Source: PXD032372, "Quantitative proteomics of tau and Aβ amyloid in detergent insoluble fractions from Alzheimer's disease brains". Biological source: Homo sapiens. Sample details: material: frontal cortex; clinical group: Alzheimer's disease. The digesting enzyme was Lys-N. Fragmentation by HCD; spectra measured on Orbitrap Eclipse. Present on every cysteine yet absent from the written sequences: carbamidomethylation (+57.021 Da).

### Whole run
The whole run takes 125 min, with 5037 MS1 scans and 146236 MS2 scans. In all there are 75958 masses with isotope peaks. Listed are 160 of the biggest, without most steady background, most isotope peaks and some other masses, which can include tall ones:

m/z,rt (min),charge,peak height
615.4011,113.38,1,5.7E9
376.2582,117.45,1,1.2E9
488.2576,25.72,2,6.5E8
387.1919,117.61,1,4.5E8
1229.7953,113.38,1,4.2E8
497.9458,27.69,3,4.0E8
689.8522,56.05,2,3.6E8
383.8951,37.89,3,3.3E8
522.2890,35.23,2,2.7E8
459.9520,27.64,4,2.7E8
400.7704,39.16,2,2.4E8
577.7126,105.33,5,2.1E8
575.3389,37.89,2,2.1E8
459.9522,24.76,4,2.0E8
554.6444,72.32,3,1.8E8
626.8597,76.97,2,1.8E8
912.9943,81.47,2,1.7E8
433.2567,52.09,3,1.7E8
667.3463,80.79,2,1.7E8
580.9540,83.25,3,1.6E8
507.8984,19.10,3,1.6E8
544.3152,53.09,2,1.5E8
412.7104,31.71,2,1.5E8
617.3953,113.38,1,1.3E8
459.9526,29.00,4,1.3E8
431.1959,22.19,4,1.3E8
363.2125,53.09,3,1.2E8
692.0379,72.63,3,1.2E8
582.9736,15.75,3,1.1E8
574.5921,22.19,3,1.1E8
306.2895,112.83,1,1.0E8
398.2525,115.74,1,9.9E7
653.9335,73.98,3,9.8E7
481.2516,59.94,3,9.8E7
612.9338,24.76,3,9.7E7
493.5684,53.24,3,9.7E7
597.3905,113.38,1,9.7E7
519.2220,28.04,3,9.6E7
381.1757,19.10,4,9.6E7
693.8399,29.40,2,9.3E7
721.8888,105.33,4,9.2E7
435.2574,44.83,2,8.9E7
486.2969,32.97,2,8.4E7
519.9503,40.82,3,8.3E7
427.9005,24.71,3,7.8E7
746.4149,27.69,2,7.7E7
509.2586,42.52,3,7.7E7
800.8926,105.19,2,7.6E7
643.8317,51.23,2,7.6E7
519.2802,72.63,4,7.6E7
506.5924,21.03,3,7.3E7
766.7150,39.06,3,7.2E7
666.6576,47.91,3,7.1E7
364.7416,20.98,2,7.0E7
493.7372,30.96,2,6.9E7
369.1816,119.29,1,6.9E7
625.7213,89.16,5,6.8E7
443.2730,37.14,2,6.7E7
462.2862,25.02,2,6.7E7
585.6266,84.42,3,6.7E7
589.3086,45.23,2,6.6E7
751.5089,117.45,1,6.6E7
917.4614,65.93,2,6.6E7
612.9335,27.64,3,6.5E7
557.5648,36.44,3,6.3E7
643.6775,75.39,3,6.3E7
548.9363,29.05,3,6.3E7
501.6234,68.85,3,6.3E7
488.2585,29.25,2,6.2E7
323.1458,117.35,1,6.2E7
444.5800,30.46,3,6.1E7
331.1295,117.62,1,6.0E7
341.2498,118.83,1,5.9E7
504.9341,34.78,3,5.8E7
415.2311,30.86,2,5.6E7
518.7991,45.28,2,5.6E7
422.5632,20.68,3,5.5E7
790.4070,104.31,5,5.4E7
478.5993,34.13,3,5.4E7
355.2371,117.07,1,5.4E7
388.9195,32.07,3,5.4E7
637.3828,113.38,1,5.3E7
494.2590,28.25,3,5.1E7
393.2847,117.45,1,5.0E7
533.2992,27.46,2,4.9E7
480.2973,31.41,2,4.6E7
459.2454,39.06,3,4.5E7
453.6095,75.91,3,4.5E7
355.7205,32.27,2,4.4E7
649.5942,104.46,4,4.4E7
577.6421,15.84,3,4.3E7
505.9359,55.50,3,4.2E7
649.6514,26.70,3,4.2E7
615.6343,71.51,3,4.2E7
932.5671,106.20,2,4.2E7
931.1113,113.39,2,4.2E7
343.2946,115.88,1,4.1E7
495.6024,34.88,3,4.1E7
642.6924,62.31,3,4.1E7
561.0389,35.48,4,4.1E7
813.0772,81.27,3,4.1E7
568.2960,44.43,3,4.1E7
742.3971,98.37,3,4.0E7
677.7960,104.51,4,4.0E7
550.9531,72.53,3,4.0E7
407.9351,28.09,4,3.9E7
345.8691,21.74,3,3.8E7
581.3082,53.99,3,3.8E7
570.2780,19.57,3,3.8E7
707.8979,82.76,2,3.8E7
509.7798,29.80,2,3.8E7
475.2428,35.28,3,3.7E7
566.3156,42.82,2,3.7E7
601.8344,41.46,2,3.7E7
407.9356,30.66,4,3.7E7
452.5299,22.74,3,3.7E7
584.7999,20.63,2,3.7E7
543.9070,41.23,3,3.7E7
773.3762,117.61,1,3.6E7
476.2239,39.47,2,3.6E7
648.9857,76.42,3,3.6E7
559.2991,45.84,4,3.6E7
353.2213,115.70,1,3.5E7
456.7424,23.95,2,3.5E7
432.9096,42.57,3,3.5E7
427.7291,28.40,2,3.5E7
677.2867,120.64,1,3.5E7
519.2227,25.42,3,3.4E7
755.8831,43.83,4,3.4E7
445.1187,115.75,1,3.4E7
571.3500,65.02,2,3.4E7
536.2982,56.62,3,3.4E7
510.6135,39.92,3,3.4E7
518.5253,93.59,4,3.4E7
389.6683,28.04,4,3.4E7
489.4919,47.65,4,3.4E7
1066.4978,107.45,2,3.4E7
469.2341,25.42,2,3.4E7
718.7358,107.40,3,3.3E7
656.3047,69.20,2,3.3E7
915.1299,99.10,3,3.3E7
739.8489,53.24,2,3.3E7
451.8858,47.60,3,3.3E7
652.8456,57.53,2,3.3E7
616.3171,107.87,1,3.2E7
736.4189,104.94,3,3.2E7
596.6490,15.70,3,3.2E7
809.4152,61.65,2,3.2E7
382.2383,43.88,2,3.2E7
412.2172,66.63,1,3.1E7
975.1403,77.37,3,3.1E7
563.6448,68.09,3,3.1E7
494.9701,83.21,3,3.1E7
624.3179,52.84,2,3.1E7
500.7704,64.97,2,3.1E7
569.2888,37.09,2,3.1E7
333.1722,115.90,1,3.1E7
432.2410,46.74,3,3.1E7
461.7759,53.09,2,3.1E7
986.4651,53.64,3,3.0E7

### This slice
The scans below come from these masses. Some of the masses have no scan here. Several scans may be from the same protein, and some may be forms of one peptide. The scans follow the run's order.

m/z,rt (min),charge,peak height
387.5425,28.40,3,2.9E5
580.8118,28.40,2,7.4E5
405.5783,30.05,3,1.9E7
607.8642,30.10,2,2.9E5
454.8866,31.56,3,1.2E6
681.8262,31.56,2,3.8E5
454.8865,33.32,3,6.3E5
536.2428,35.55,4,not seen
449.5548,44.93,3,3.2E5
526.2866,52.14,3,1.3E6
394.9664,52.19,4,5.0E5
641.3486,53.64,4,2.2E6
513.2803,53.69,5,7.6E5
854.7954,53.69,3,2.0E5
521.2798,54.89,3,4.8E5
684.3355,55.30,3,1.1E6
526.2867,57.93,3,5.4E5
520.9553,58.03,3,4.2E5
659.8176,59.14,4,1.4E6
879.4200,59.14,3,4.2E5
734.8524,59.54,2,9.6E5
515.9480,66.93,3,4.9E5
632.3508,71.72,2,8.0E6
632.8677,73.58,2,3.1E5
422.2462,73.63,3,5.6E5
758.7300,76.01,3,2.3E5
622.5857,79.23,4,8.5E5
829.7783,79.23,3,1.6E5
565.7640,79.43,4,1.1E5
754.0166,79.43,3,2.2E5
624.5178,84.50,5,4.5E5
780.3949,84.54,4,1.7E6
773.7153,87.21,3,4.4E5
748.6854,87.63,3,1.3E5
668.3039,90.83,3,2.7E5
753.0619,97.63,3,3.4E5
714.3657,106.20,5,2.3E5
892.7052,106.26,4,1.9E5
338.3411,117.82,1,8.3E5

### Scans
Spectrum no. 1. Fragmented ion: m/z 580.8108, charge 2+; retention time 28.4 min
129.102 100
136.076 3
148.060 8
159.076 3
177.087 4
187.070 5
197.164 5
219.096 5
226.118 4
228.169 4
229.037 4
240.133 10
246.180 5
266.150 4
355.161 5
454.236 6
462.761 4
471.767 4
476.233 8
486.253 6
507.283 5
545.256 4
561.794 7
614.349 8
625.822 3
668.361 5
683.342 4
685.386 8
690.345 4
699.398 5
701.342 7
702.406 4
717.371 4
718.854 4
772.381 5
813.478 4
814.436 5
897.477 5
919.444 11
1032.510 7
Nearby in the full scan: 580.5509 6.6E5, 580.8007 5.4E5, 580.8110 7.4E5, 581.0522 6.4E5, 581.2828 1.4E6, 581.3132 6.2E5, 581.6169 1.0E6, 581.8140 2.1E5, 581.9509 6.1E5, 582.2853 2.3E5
Possible identities:
1. KLSDLQKEAE | 99%
Source protein: Spectrin beta chain, non-erythrocytic 1 (SPTBN1, Q01082)
What each peak is: y(1) (148.060), y(2) (219.096), b(8)-H2O^2 (462.761), b(8)^2 (471.767), y(4) (476.233), b(9)^2 (507.283), b(6)-NH3 (668.361), b(6) (685.386), y(6) (717.371), b(7) (813.478), y(8) (919.444), y(9) (1032.510)

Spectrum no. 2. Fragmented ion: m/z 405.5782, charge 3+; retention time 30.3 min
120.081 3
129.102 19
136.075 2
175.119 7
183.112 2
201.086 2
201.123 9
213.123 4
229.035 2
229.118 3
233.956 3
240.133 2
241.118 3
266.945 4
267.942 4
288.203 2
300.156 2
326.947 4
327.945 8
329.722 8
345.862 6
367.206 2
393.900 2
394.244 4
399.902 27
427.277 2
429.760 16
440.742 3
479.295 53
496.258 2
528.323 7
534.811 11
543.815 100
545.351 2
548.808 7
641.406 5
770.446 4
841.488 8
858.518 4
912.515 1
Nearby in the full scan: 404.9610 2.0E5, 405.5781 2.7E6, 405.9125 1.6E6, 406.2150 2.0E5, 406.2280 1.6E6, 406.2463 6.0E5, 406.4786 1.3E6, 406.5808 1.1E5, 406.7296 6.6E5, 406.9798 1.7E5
Possible identities:
1. KEVAELTRLR | 99%
Source protein: Spectrin beta chain, non-erythrocytic 1 (SPTBN1, Q01082)
What each peak is: y(1) (175.119), internal AE (201.086), internal EV-CO (201.123), internal EV (229.118), b(2)-H2O (240.133), b(2)-NH3 (241.118), y(2) (288.203), internal EVA (300.156), y(5)^2 (329.722), y(6)^2 (394.244), precursor-NH3^3 (399.902), y(3)-NH3 (427.277), y(7)^2 (429.760), y(8)^2 (479.295), y(4)-NH3 (528.323), y(9)-H2O^2 (534.811), y(9)^2 (543.815), y(4) (545.351), y(5)-NH3 (641.406), y(6)-NH3 (770.446), y(7)-NH3 (841.488), y(7) (858.518)

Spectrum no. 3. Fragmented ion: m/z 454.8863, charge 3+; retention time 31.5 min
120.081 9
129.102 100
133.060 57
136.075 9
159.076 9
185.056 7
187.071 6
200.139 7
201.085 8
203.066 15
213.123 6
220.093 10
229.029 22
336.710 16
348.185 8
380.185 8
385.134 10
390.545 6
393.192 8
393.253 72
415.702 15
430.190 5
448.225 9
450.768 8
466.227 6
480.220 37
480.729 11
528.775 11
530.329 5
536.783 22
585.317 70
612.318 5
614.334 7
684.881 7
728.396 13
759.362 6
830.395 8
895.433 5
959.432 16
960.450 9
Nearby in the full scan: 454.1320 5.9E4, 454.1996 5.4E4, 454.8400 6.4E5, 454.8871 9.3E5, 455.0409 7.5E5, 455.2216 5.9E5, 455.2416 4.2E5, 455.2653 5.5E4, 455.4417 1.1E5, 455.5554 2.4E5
Possible identities:
1. KHQAFM[+15.9949]AELASN | 99%
Source protein: Spectrin beta chain, non-erythrocytic 1 (SPTBN1, Q01082)
What each peak is: imm(F) (120.081), y(1) (133.060), y(2)-NH3 (203.066), y(2) (220.093), b(6)^2 (380.185), b(7)^2 (415.702), b(4)-NH3 (448.225), b(8)^2 (480.220), b(5) (612.318), b(6) (759.362), b(7) (830.395), b(8) (959.432)

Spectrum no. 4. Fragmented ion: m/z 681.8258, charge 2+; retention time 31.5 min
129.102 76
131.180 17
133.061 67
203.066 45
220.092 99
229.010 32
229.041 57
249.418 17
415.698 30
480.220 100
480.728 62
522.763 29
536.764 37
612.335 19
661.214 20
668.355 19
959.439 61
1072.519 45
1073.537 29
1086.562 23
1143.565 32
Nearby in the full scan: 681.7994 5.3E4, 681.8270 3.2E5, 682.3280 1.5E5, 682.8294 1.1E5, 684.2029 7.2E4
The same neutral mass as scan 3, in a different charge state and at about the same time. Recurring here: that scan's b(7)^2, b(8), b(8)^2, y(1) and y(2).
Possible identities:
1. KHQAFM[+15.9949]AELASN | 99%
Source protein: Spectrin beta chain, non-erythrocytic 1 (SPTBN1, Q01082)
What each peak is: y(1) (133.061), y(2)-NH3 (203.066), y(2) (220.092), b(7)^2 (415.698), b(8)^2 (480.220), b(9)^2 (536.764), b(8) (959.439), b(9) (1072.519), b(10) (1143.565)

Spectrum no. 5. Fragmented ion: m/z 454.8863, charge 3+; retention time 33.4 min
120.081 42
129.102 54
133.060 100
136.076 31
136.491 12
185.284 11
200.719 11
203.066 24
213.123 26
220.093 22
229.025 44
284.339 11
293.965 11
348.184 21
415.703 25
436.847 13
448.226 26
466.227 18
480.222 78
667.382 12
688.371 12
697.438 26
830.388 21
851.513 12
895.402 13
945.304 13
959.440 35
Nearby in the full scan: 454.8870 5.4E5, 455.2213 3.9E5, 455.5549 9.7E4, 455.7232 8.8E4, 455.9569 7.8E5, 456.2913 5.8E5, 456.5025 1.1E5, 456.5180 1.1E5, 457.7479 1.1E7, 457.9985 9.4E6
Same precursor as scan 3, but 2 min later. Shared peaks include that scan's b(7), b(7)^2, b(8), b(8)^2, y(1) and y(2).
Possible identities:
1. KHQAFM[+15.9949]AELASN | 90%
Source protein: Spectrin beta chain, non-erythrocytic 1 (SPTBN1, Q01082)
What each peak is: imm(F) (120.081), y(1) (133.060), y(2)-NH3 (203.066), y(2) (220.093), b(7)^2 (415.703), b(4)-NH3 (448.226), b(8)^2 (480.222), b(7) (830.388), b(8) (959.440)

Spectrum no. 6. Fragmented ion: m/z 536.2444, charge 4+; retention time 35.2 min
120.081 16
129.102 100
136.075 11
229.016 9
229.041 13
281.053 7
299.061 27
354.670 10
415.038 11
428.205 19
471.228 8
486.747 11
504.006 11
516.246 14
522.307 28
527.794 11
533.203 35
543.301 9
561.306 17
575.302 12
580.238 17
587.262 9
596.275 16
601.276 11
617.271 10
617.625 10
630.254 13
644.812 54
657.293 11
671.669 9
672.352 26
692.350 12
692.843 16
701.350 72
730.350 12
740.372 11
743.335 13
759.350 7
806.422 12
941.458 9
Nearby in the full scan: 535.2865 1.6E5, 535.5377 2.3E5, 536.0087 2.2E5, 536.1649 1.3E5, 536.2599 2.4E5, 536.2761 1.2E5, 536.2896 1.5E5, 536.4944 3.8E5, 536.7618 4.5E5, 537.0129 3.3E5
Possible identities:
1. KM[+15.9949]LTAQDM[+15.9949]SYDEARNLHS | 60%
Source protein: Spectrin beta chain, non-erythrocytic 1 (SPTBN1, Q01082), if the peptide is right
What each peak is: imm(Y) (136.075), y(8)^2 (471.228), b(5)-H2O (543.301), b(5) (561.306), y(10)-H2O^2 (587.262), y(10)^2 (596.275), b(10)^2 (601.276), b(6)-NH3 (672.352), y(8) (941.458)

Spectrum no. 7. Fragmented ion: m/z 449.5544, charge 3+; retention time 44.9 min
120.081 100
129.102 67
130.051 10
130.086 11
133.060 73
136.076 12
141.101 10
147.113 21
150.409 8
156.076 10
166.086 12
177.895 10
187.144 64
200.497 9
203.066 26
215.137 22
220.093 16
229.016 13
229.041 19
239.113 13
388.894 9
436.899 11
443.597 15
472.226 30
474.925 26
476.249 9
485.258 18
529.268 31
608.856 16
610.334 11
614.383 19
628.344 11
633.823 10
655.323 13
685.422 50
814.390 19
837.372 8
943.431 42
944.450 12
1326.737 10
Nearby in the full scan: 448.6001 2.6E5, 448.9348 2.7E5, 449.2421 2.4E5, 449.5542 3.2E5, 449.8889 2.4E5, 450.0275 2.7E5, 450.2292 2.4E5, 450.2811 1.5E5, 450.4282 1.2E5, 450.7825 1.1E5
Compared with scan 4, this peptide measures about 16.00 Da lighter. Shared peaks include scan 4's y(1) and y(2). Moved by the same mass, divided by the ion's charge: scan 4's b(8) to 943.431, b(8)^2 to 472.226.
Possible identities:
1. KHQAFMAELASN | 90%
Source protein: Spectrin beta chain, non-erythrocytic 1 (SPTBN1, Q01082)
What each peak is: imm(F) (120.081), y(1) (133.060), y(2)-NH3 (203.066), y(2) (220.093), b(8)^2 (472.226), b(7) (814.390), b(8) (943.431)

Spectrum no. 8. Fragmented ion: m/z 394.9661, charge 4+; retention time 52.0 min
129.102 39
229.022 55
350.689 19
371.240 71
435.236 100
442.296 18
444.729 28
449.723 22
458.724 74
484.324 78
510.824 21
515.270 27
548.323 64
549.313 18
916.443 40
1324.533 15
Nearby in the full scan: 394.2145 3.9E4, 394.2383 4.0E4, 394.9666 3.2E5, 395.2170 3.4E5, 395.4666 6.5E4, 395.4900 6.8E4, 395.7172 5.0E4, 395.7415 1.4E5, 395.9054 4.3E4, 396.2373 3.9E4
Possible identities:
1. KNRETASELLM[+15.9949]RL | 90%
Source protein: Spectrin beta chain, non-erythrocytic 1 (SPTBN1, Q01082)
What each peak is: b(6)^2 (350.689), y(3)-CH4SO (371.240), y(3) (435.236), b(8)-H2O^2 (449.723), b(8)^2 (458.724), y(4)-CH4SO (484.324), b(9)^2 (515.270), y(4) (548.323), b(8) (916.443)

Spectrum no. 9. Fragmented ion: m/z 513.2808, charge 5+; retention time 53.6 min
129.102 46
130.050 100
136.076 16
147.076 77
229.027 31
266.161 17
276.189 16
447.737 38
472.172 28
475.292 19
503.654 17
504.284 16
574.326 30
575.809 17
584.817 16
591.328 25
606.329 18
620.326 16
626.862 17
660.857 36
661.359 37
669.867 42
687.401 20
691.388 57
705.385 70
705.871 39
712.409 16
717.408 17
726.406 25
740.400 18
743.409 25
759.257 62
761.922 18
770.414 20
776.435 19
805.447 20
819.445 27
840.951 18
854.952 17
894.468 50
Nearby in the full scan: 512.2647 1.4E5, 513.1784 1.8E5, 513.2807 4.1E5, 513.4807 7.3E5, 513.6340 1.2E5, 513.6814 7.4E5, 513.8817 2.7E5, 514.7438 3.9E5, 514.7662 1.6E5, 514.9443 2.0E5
Possible identities:
1. KHTLVEADIGIQAERVRGVNASAQ | 60%
Source protein: Spectrin beta chain, non-erythrocytic 1 (SPTBN1, Q01082), if the peptide is right
What each peak is: y(1)-NH3 (130.050), y(1) (147.076), b(2) (266.161), b(8)^2 (447.737), b(9)^2 (504.284), y(11)-H2O^2 (584.817), y(12)-H2O^2 (620.326), b(8) (894.468)

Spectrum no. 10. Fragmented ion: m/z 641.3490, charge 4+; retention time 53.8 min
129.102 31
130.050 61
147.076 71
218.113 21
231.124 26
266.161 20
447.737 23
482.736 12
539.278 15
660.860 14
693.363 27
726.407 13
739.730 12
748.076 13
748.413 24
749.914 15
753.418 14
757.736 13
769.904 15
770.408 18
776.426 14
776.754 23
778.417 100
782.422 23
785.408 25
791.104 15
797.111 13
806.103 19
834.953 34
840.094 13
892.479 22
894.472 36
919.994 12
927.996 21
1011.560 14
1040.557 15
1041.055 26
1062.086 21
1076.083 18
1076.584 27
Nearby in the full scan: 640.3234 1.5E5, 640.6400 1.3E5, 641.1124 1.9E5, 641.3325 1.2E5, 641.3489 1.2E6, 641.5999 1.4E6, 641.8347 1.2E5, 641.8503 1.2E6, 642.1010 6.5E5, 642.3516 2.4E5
Possible identities:
1. KHTLVEADIGIQAERVRGVNASAQ | 90%
Source protein: Spectrin beta chain, non-erythrocytic 1 (SPTBN1, Q01082)
What each peak is: y(1)-NH3 (130.050), y(1) (147.076), y(2) (218.113), b(2) (266.161), b(8)^2 (447.737), y(13)^2 (693.363), y(14)^2 (749.914), b(21)^3 (753.418), y(15)-NH3^2 (769.904), y(15)-NH3^2 13C (770.408), y(15)^2 (778.417), b(22)^3 (782.422), b(23)^3 (806.103), y(16)^2 (834.953), y(17)^2 (892.479), b(8) (894.472), y(18)^2 (927.996), y(10)-NH3 (1040.557)

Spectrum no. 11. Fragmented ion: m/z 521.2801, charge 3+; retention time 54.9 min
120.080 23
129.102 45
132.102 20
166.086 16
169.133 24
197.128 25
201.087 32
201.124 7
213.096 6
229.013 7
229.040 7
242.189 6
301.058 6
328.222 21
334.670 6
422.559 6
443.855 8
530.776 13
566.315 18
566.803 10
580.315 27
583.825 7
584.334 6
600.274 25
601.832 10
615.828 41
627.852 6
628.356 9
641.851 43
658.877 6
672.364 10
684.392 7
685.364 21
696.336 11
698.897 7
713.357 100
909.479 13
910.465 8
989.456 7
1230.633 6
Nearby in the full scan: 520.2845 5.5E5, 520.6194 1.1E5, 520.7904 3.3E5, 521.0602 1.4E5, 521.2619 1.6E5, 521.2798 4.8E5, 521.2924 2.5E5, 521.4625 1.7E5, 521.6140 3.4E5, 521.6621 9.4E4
Possible identities:
1. KLTGM[+15.9949]ERDLVAIEA | 90%
Source protein: Spectrin beta chain, non-erythrocytic 1 (SPTBN1, Q01082)
What each peak is: y(2)-H2O (201.087), b(2) (242.189), b(9)^2 (530.776), b(10)^2 (580.315), b(11)^2 (615.828), b(12)^2 (672.364), b(11) (1230.633)
Another precursor seems to contribute: KGGQDNIPVL/2 at m/z 520.79, with y(1) (132.102), y(3) (328.222), b(6) (600.274), b(7) (713.357), b(9) (909.479)

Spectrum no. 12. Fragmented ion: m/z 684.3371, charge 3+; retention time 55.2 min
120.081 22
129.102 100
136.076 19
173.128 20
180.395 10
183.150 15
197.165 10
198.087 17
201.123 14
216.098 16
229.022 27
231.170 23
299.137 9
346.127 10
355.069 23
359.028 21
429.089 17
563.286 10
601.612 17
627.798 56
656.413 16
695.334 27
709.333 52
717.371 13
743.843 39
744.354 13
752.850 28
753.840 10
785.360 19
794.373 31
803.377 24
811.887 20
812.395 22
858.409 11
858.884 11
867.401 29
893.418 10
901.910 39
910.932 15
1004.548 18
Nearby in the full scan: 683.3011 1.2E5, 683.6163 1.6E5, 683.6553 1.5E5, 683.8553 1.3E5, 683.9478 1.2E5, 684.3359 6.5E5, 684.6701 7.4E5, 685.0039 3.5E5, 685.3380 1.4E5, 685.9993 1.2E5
Possible identities:
1. KIVSSSDVGHDEYSTQSLV | 90%
Source protein: Spectrin beta chain, non-erythrocytic 1 (SPTBN1, Q01082)
What each peak is: imm(Y) (136.076), internal SL-CO (173.128), internal QS-H2O (198.087), internal SL (201.123), internal QS (216.098), y(2) (231.170), b(11)^2 (563.286), b(12)^2 (627.798), b(13)^2 (709.333), b(7) (717.371), b(14)-H2O^2 (743.843), b(14)^2 (752.850), b(15)-H2O^2 (794.373), b(15)^2 (803.377), b(16)-H2O^2 (858.409), b(16)-NH3^2 (858.884), b(16)^2 (867.401), b(17)-H2O^2 (901.910), b(17)^2 (910.932)

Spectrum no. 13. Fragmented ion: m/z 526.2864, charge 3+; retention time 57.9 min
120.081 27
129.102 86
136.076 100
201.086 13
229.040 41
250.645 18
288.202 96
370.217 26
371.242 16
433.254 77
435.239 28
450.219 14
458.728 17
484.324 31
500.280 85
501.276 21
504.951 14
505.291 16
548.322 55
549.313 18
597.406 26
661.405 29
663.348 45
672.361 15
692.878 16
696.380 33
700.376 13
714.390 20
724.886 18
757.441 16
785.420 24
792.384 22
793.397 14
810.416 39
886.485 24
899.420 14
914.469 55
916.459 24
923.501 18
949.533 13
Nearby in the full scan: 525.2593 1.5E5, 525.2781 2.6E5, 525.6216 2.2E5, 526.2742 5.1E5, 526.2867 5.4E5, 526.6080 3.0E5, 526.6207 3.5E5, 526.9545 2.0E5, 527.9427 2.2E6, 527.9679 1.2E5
The same neutral mass as scan 8, in a different charge state, but 6 min later. The peaks in common include that scan's b(8), b(8)^2, y(3) and y(4).
Possible identities:
1. KNRETASELLM[+15.9949]RL | 99%
Source protein: Spectrin beta chain, non-erythrocytic 1 (SPTBN1, Q01082)
What each peak is: y(2) (288.202), y(3)-CH4SO (371.242), y(3) (435.239), b(8)-NH3^2 (450.219), b(8)^2 (458.728), y(4)-CH4SO (484.324), y(4) (548.322), y(5)-CH4SO (597.406), y(5) (661.405), y(12)-CH4SO^2 (692.878), b(6) (700.376), y(12)^2 (724.886), b(8)-NH3 (899.420), b(8) (916.459)

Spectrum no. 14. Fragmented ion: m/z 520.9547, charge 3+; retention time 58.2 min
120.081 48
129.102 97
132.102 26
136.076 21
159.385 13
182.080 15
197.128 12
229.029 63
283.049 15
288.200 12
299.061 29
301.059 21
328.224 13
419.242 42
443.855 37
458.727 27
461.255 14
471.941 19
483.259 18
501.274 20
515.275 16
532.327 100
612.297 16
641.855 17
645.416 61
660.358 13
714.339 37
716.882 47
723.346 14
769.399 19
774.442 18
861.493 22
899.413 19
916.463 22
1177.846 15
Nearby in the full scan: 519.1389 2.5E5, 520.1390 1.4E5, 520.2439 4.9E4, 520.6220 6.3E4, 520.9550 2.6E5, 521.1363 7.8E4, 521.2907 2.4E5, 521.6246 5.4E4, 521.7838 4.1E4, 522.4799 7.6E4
Relative to scan 8, the neutral mass is about 15.99 Da lighter. The peaks in common include scan 8's b(8), b(8)^2 and b(9)^2. Shifted by that mass: scan 8's y(3) to 419.242, y(4) to 532.327.
Possible identities:
1. KNRETASELLMRL | 99%
Source protein: Spectrin beta chain, non-erythrocytic 1 (SPTBN1, Q01082)
What each peak is: y(1) (132.102), y(2) (288.200), y(3) (419.242), b(8)^2 (458.727), b(9)^2 (515.275), y(4) (532.327), y(5) (645.416), y(12)^2 (716.882), b(7)-H2O (769.399), y(6) (774.442), y(7) (861.493), b(8)-NH3 (899.413), b(8) (916.463)

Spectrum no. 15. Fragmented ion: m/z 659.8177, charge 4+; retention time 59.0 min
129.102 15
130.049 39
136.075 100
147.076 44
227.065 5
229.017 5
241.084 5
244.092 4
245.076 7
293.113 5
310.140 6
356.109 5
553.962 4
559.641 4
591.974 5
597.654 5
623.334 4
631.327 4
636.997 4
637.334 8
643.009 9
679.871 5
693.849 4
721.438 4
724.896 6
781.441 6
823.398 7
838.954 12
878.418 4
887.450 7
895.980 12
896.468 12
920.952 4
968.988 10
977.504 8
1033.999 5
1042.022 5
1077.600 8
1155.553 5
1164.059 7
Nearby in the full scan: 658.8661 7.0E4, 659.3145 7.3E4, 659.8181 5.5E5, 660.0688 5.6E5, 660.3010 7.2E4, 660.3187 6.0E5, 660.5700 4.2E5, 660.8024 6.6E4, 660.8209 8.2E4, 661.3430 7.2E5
Possible identities:
1. KLLTQHENIKNEIDNYEEDYQ | 99%
Source protein: Spectrin beta chain, non-erythrocytic 1 (SPTBN1, Q01082)
What each peak is: y(1)-NH3 (130.049), imm(Y) (136.075), y(1) (147.076), internal ED-H2O (227.065), internal EN (244.092), internal ED (245.076), y(2)-NH3 (293.113), y(2) (310.140), b(14)^3 (559.641), b(15)^3 (597.654), b(6) (721.438), b(12)^2 (724.896), b(13)^2 (781.441), b(14)^2 (838.954), b(15)-NH3^2 (887.450), b(15)^2 (895.980), b(16)-NH3^2 (968.988), b(16)^2 (977.504), b(17)^2 (1042.022), b(9) (1077.600), b(19)-NH3^2 (1155.553), b(19)^2 (1164.059)

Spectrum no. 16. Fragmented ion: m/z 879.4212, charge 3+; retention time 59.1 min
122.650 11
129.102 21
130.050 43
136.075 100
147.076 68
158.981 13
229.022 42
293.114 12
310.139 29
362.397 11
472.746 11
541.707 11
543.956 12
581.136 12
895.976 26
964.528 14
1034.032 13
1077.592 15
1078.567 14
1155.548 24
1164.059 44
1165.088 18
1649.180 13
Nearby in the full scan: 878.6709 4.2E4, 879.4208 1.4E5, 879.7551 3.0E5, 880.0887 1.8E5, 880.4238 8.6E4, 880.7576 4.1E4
Same neutral mass as scan 15, in a different charge state and at about the same time. Recurring here: that scan's b(9), b(15)^2, b(19)^2, y(1) and y(2).
Possible identities:
1. KLLTQHENIKNEIDNYEEDYQ | 90%
Source protein: Spectrin beta chain, non-erythrocytic 1 (SPTBN1, Q01082)
What each peak is: y(1)-NH3 (130.050), imm(Y) (136.075), y(1) (147.076), y(2)-NH3 (293.114), y(2) (310.139), b(15)^2 (895.976), b(8) (964.528), b(9) (1077.592), b(19)-NH3^2 (1155.548), b(19)^2 (1164.059)

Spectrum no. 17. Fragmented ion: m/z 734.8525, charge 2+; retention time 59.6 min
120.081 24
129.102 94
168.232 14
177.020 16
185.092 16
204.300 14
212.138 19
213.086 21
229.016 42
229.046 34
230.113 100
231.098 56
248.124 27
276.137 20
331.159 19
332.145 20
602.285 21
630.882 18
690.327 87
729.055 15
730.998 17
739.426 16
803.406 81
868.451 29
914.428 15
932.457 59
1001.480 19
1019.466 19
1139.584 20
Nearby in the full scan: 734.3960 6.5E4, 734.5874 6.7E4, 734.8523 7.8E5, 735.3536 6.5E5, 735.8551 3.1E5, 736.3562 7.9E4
Possible identities:
1. KM[+15.9949]WEVLESTTQT | 90%
Source protein: Spectrin beta chain, non-erythrocytic 1 (SPTBN1, Q01082)
What each peak is: b(2)-CH4SO (212.138), y(2)-H2O (230.113), y(2)-NH3 (231.098), y(2) (248.124), b(2) (276.137), y(3)-H2O (331.159), y(3)-NH3 (332.145), b(10)-H2O^2 (602.285), b(5) (690.327), b(6) (803.406), b(7)-CH4SO (868.451), b(7) (932.457), b(8)-H2O (1001.480)

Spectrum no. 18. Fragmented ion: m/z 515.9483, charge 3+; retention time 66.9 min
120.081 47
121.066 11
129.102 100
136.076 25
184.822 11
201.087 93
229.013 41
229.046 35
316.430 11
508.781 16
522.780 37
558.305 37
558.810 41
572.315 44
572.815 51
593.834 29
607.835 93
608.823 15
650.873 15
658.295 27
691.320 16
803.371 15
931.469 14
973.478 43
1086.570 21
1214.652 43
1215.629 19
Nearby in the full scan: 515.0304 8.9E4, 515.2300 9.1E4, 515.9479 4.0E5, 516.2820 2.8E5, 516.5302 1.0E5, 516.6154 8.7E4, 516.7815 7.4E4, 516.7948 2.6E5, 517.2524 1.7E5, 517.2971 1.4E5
Relative to scan 11, the neutral mass is about 16.00 Da lighter. Moved by the same mass, divided by the ion's charge: that scan's b(9)^2 to 522.780, b(10)^2 to 572.315, b(11) to 1214.652, b(11)^2 to 607.835.
Possible identities:
1. KLTGMERDLVAIEA | 90%
Source protein: Spectrin beta chain, non-erythrocytic 1 (SPTBN1, Q01082)
What each peak is: y(2)-H2O (201.087), b(9)^2 (522.780), b(10)^2 (572.315), b(10)^2 13C (572.815), b(11)^2 (607.835), b(8) (931.469), b(11) (1214.652)

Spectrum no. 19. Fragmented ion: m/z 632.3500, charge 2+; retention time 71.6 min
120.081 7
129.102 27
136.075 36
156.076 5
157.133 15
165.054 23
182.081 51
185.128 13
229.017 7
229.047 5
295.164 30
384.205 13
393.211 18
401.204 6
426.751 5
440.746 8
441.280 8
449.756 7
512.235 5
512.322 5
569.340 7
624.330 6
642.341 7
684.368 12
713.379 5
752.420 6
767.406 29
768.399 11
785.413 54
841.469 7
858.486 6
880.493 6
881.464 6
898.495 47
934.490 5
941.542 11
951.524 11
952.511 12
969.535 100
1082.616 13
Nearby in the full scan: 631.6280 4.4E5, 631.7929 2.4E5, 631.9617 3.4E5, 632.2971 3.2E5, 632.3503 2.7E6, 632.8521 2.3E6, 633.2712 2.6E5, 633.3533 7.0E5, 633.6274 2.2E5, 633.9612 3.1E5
Possible identities:
1. KQALQDTLALY | 99%
Source protein: Spectrin beta chain, non-erythrocytic 1 (SPTBN1, Q01082)
What each peak is: imm(Y) (136.075), internal AL-CO (157.133), y(1) (182.081), internal AL (185.128), y(2) (295.164), b(7)-H2O^2 (384.205), b(7)^2 (393.211), internal DTLA (401.204), b(8)-H2O^2 (440.746), b(4) (441.280), b(8)^2 (449.756), b(5) (569.340), b(6) (684.368), b(7)-H2O (767.406), b(7) (785.413), b(8)-H2O (880.493), b(8)-NH3 (881.464), b(8) (898.495), a(9) (941.542), b(9)-H2O (951.524), b(9)-NH3 (952.511), b(9) (969.535), b(10) (1082.616)

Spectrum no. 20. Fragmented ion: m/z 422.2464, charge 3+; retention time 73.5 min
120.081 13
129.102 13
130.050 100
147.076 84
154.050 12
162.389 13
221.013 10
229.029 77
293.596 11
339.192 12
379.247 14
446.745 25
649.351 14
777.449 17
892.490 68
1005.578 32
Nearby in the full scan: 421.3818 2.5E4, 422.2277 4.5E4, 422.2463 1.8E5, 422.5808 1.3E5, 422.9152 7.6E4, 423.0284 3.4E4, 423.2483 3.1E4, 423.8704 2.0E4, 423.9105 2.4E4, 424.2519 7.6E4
Possible identities:
1. KHLLGVEDLLQ | 99%
Source protein: Spectrin beta chain, non-erythrocytic 1 (SPTBN1, Q01082)
What each peak is: y(1)-NH3 (130.050), y(1) (147.076), b(3) (379.247), b(8)^2 (446.745), b(7) (777.449), b(8) (892.490), b(9) (1005.578)

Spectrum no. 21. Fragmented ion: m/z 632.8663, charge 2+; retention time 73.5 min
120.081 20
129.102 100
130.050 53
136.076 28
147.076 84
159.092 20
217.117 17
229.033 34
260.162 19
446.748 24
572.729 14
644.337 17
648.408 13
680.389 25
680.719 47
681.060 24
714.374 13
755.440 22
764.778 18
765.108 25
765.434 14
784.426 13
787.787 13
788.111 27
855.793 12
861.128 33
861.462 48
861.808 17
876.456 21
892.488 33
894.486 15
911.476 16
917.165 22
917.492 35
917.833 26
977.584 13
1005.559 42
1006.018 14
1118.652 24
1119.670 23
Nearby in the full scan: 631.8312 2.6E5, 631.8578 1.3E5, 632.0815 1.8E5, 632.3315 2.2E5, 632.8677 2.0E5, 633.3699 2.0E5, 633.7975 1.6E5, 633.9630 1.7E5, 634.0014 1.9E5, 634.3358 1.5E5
The same neutral mass as scan 20, in a different charge state and at about the same time. Shared peaks include that scan's b(8), b(8)^2, b(9) and y(1).
Possible identities:
1. KHLLGVEDLLQ | 90%
Source protein: Spectrin beta chain, non-erythrocytic 1 (SPTBN1, Q01082)
What each peak is: y(1)-NH3 (130.050), y(1) (147.076), y(2) (260.162), b(8)^2 (446.748), b(6) (648.408), b(8) (892.488), b(9) (1005.559), b(10) (1118.652)

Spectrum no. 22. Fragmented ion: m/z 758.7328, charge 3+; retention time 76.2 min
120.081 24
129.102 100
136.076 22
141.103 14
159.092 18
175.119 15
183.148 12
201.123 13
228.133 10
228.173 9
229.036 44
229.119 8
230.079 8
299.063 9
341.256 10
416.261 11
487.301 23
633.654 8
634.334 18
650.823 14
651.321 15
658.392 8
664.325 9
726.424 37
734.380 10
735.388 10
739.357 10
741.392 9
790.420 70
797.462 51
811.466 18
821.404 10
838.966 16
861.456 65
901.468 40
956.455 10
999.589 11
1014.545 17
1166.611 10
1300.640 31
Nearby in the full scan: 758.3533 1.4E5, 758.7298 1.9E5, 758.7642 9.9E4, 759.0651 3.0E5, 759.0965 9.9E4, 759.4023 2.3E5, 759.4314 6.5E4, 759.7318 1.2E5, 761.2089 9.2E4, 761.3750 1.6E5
Possible identities:
1. KVIESTQDLGNDLAGVM[+15.9949]ALQR | 99%
Source protein: Spectrin beta chain, non-erythrocytic 1 (SPTBN1, Q01082)
What each peak is: y(1) (175.119), internal AGV (228.133), b(2) (228.173), b(3) (341.256), y(3) (416.261), y(4) (487.301), y(5) (634.334), b(12)^2 (650.823), b(12)^2 13C (651.321), y(7)-CH4SO (726.424), b(14)-NH3^2 (734.380), y(7) (790.420), y(8)-CH4SO (797.462), y(8) (861.456), b(8) (901.468), b(9) (1014.545), b(12) (1300.640)

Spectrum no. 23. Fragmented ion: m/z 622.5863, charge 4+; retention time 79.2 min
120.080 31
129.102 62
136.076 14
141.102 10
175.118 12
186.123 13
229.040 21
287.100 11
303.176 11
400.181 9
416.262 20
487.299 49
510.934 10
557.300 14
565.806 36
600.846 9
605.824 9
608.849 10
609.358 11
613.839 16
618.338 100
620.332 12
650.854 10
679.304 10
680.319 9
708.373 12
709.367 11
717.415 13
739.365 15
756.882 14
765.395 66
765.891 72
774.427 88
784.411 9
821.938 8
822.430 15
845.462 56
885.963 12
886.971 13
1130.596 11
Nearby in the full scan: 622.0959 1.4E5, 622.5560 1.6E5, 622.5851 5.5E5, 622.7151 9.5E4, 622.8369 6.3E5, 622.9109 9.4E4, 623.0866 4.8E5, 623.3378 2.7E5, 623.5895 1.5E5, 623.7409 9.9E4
Relative to scan 22, the neutral mass is about 213.14 Da heavier. Recurring here: that scan's y(1), y(3) and y(4).
Possible identities:
1. KTKVIESTQDLGNDLAGVMALQR | 99%
Source protein: Spectrin beta chain, non-erythrocytic 1 (SPTBN1, Q01082)
What each peak is: y(1) (175.118), internal GND (287.100), y(2) (303.176), internal DLGN (400.181), y(3) (416.262), y(4) (487.299), b(10)-NH3^2 (557.300), b(10)^2 (565.806), b(11)-NH3^2 (613.839), y(5) (618.338), b(12)^2 (650.854), y(6) (717.415), b(14)-NH3^2 (756.882), b(14)^2 (765.395), b(14)^2 13C (765.891), y(7) (774.427), b(15)^2 (821.938), y(8) (845.462), b(17)^2 (885.963), b(10) (1130.596)

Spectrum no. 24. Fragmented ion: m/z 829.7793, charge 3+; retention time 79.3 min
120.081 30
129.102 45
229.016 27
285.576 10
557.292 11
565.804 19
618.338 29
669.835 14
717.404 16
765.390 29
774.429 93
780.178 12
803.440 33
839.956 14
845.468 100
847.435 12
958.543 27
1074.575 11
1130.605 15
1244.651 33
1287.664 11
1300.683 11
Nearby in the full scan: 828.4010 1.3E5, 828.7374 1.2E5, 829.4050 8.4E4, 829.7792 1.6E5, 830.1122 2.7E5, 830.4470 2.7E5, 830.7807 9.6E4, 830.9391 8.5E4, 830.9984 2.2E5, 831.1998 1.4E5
The same neutral mass as scan 23, in a different charge state and at about the same time. Shared peaks include scan 23's b(10), b(10)^2, b(14)^2, y(5), y(6), y(7) and y(8).
Possible identities:
1. KTKVIESTQDLGNDLAGVMALQR | 90%
Source protein: Spectrin beta chain, non-erythrocytic 1 (SPTBN1, Q01082)
What each peak is: b(10)-NH3^2 (557.292), b(10)^2 (565.804), y(5) (618.338), y(6) (717.404), b(14)^2 (765.390), y(7) (774.429), y(8) (845.468), y(9) (958.543), b(10) (1130.605), y(12) (1244.651)

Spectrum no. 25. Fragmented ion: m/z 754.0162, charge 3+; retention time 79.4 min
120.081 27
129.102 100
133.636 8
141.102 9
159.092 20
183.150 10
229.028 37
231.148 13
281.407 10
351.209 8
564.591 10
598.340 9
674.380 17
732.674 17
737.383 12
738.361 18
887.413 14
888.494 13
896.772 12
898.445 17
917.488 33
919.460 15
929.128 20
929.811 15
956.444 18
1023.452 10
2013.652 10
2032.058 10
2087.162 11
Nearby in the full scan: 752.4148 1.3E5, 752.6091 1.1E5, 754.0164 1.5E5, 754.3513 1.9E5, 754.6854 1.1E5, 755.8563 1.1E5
Possible identities:
1. KFFWEM[+15.9949]AEEEGWIREKE | 90%
Source protein: Spectrin beta chain, non-erythrocytic 1 (SPTBN1, Q01082)
What each peak is: imm(F) (120.081), imm(W) (159.092), y(5) (674.380), b(5) (738.361), y(7) (917.488), b(7) (956.444)

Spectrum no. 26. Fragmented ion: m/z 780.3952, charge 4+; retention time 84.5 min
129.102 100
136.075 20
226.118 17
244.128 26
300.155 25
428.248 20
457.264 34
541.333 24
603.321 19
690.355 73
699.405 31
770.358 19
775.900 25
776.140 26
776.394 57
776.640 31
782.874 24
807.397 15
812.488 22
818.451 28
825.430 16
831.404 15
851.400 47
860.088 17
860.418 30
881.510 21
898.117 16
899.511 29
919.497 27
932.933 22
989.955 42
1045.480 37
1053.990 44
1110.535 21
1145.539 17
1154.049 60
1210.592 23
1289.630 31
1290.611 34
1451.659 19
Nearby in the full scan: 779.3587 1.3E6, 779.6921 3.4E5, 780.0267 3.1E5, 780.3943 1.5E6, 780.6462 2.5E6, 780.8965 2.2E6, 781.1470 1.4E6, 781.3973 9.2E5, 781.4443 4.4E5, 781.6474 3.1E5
Possible identities:
1. KDALLSALSIQNYHLECNETKSWIRE | 99%
Source protein: Spectrin beta chain, non-erythrocytic 1 (SPTBN1, Q01082)
What each peak is: imm(Y) (136.075), b(2)-H2O (226.118), b(2) (244.128), internal DAL (300.155), b(4) (428.248), b(5) (541.333), y(4) (603.321), y(5) (690.355), b(7) (699.405), precursor-H2O^4 (775.900), precursor-NH3^4 (776.140), precursor-NH3^4 13C (776.394), precursor-NH3^4 13C2 (776.640), y(12)^2 (782.874), y(19)^3 (807.397), b(8) (812.488), y(6) (818.451), y(13)^2 (851.400), y(21)^3 (860.088), y(21)^3 13C (860.418), b(9)-H2O (881.510), b(9) (899.511), y(7) (919.497), y(14)^2 (932.933), y(15)^2 (989.955), y(16)-NH3^2 (1045.480), y(16)^2 (1053.990), y(17)^2 (1110.535), y(9)-NH3 (1145.539), y(18)^2 (1154.049), y(19)^2 (1210.592), y(21)^2 (1289.630), y(11) (1451.659)

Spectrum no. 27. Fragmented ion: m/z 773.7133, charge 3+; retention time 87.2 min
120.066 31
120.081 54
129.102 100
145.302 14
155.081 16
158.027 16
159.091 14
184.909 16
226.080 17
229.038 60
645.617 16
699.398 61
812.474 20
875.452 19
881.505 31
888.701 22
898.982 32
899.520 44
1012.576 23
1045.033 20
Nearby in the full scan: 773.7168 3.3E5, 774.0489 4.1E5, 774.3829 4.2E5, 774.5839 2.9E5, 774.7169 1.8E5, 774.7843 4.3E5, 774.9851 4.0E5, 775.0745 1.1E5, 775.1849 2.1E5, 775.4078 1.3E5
Compared with scan 26, the neutral mass is about 799.43 Da lighter. Recurring here: scan 26's b(7) and b(9). Moved by the same mass: scan 26's y(7) to 120.066 (y(1) here).
Possible identities:
1. KDALLSALSIQNYHLECNET | 90%
Source protein: Spectrin beta chain, non-erythrocytic 1 (SPTBN1, Q01082)
What each peak is: y(1) (120.066), b(7) (699.398), b(9)-H2O (881.505), b(16)^2 (898.982), b(9) (899.520)

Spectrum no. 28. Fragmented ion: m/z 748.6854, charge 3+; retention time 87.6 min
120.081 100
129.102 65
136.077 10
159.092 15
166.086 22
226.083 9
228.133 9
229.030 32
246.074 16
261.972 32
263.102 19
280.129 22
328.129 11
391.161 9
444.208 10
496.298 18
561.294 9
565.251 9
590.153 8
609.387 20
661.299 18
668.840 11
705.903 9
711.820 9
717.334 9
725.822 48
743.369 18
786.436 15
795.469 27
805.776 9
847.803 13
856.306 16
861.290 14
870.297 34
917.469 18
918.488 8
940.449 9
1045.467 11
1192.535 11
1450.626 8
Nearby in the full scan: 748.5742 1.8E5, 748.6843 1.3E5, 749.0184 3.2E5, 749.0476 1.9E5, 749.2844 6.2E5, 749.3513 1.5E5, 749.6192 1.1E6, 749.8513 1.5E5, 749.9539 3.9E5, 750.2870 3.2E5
Possible identities:
1. KFFWEMAEEEGWIREKE | 60%
Source protein: Spectrin beta chain, non-erythrocytic 1 (SPTBN1, Q01082), if the peptide is right
What each peak is: imm(F) (120.081), imm(W) (159.092), y(4) (561.294), y(7) (917.469), b(7) (940.449)

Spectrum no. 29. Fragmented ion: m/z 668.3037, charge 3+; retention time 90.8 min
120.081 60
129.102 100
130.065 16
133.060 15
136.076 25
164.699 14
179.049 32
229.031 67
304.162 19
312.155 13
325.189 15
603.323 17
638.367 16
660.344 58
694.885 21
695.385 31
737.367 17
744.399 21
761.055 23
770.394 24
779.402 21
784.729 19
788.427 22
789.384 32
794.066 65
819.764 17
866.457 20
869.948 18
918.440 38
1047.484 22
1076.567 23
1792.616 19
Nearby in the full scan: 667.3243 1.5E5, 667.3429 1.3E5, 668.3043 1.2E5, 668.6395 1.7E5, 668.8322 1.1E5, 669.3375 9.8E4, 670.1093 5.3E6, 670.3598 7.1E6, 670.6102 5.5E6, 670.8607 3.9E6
Possible identities:
1. KFFWEM[+15.9949]AEEEGWIRE | 90%
Source protein: Spectrin beta chain, non-erythrocytic 1 (SPTBN1, Q01082)
What each peak is: imm(F) (120.081), y(2) (304.162), y(4) (603.323), y(5) (660.344), y(6) (789.384), y(7) (918.440), y(8) (1047.484)

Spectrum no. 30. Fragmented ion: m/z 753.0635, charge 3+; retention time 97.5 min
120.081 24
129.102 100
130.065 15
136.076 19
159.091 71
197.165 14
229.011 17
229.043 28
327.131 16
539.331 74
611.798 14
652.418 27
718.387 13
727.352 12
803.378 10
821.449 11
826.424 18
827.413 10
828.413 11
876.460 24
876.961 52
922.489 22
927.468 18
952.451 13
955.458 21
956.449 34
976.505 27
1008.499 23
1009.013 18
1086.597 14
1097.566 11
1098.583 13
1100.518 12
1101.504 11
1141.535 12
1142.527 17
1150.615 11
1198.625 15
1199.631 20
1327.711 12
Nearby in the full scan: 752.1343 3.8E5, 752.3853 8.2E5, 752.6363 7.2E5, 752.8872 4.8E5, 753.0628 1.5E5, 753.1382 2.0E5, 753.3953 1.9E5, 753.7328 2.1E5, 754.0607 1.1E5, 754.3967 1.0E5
Possible identities:
1. KILSSDDYGKDLTSVM[+15.9949]RLLS | 90%
Source protein: Spectrin beta chain, non-erythrocytic 1 (SPTBN1, Q01082)
What each peak is: imm(Y) (136.076), b(11)^2 (611.798), y(7) (821.449), y(8) (922.489), y(18)^2 (1008.499), y(10) (1150.615)

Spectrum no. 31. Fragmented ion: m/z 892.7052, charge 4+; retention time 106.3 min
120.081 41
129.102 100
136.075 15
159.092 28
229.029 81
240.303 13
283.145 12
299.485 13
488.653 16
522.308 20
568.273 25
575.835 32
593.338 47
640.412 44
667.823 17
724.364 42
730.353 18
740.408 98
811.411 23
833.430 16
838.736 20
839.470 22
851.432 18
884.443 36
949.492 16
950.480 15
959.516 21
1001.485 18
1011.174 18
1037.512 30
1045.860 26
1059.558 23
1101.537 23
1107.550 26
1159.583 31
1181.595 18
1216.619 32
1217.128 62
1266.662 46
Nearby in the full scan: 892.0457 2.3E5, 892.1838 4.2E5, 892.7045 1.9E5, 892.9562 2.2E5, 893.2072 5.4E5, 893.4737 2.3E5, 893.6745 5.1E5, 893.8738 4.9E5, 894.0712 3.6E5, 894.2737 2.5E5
Possible identities:
1. KLESEHPDQAQAILSRLAEISDVWEEMKTTL | 90%
Source protein: Spectrin beta chain, non-erythrocytic 1 (SPTBN1, Q01082)
What each peak is: imm(W) (159.092), b(10)^2 (568.273), y(5) (593.338), b(12)^2 (667.823), b(6) (724.364), b(22)^3 (811.411), y(7) (851.432), b(25)^3 (949.492), y(8) (1037.512), b(22)^2 (1216.619), y(21)^2 (1217.128)

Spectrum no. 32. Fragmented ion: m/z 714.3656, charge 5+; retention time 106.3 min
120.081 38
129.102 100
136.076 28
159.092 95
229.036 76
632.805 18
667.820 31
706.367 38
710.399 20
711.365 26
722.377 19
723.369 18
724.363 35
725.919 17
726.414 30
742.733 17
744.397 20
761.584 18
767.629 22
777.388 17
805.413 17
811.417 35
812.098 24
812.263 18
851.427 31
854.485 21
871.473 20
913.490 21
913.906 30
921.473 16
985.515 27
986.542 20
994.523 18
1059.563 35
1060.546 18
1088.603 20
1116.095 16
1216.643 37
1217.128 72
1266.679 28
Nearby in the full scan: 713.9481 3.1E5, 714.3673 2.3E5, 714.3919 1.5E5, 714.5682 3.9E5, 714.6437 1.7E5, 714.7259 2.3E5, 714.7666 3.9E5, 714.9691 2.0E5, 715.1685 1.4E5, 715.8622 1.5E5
The same neutral mass as scan 31, in a different charge state and at about the same time. Recurring here: scan 31's b(6), b(12)^2, b(22)^2, b(22)^3, y(7) and y(21)^2.
Possible identities:
1. KLESEHPDQAQAILSRLAEISDVWEEMKTTL | 90%
Source protein: Spectrin beta chain, non-erythrocytic 1 (SPTBN1, Q01082)
What each peak is: imm(W) (159.092), b(12)^2 (667.820), b(19)^3 (706.367), y(6) (722.377), b(6) (724.363), b(22)^3 (811.417), y(7) (851.427), b(18)-H2O^2 (985.515), b(18)^2 (994.523), b(22)^2 (1216.643), y(21)^2 (1217.128)

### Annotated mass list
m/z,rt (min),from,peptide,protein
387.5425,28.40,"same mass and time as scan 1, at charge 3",KLSDLQKEAE,SPTBN1
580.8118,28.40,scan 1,KLSDLQKEAE,SPTBN1
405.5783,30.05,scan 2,KEVAELTRLR,SPTBN1
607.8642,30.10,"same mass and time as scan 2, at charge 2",KEVAELTRLR,SPTBN1
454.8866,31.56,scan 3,KHQAFM[+15.9949]AELASN,SPTBN1
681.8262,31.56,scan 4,KHQAFM[+15.9949]AELASN,SPTBN1
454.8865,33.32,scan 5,KHQAFM[+15.9949]AELASN,SPTBN1
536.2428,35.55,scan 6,KM[+15.9949]LTAQDM[+15.9949]SYDEARNLHS (uncertain),"SPTBN1, if the peptide is right"
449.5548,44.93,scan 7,KHQAFMAELASN,SPTBN1
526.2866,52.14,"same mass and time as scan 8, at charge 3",KNRETASELLM[+15.9949]RL,SPTBN1
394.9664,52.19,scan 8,KNRETASELLM[+15.9949]RL,SPTBN1
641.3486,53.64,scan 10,KHTLVEADIGIQAERVRGVNASAQ,SPTBN1
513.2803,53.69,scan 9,KHTLVEADIGIQAERVRGVNASAQ (uncertain),"SPTBN1, if the peptide is right"
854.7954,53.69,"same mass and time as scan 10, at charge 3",KHTLVEADIGIQAERVRGVNASAQ,SPTBN1
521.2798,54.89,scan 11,KLTGM[+15.9949]ERDLVAIEA,SPTBN1
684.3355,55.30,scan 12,KIVSSSDVGHDEYSTQSLV,SPTBN1
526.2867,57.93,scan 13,KNRETASELLM[+15.9949]RL,SPTBN1
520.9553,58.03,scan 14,KNRETASELLMRL,SPTBN1
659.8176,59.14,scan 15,KLLTQHENIKNEIDNYEEDYQ,SPTBN1
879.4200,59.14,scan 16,KLLTQHENIKNEIDNYEEDYQ,SPTBN1
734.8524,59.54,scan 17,KM[+15.9949]WEVLESTTQT,SPTBN1
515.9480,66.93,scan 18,KLTGMERDLVAIEA,SPTBN1
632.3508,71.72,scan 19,KQALQDTLALY,SPTBN1
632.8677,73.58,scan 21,KHLLGVEDLLQ,SPTBN1
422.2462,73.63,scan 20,KHLLGVEDLLQ,SPTBN1
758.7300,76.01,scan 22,KVIESTQDLGNDLAGVM[+15.9949]ALQR,SPTBN1
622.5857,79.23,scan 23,KTKVIESTQDLGNDLAGVMALQR,SPTBN1
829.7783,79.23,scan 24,KTKVIESTQDLGNDLAGVMALQR,SPTBN1
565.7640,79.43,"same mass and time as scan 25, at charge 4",KFFWEM[+15.9949]AEEEGWIREKE,SPTBN1
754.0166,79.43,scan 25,KFFWEM[+15.9949]AEEEGWIREKE,SPTBN1
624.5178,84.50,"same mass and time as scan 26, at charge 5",KDALLSALSIQNYHLECNETKSWIRE,SPTBN1
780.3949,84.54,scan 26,KDALLSALSIQNYHLECNETKSWIRE,SPTBN1
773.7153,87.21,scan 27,KDALLSALSIQNYHLECNET,SPTBN1
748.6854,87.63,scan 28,KFFWEMAEEEGWIREKE (uncertain),"SPTBN1, if the peptide is right"
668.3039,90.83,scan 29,KFFWEM[+15.9949]AEEEGWIRE,SPTBN1
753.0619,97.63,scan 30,KILSSDDYGKDLTSVM[+15.9949]RLLS,SPTBN1
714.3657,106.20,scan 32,KLESEHPDQAQAILSRLAEISDVWEEMKTTL,SPTBN1
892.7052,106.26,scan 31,KLESEHPDQAQAILSRLAEISDVWEEMKTTL,SPTBN1
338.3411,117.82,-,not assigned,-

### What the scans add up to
- Scans 1, 2, 3, 4, 5, 7, 8, 10, 11, 12, 13, 14, 15, 16, 17, 18, 19, 20, 21, 22, 23, 24, 25, 26, 27, 29, 30, 31 and 32: 19 peptides of Spectrin beta chain, non-erythrocytic 1 (SPTBN1, Q01082). These scans cover residues 558-592, 642-678, 765-783, 832-852, 948-1051, 1099-1119, 1259-1271, 1315-1326 and 1360-1371 of its 2364 residues. Scans 6, 9 and 28 may belong here too.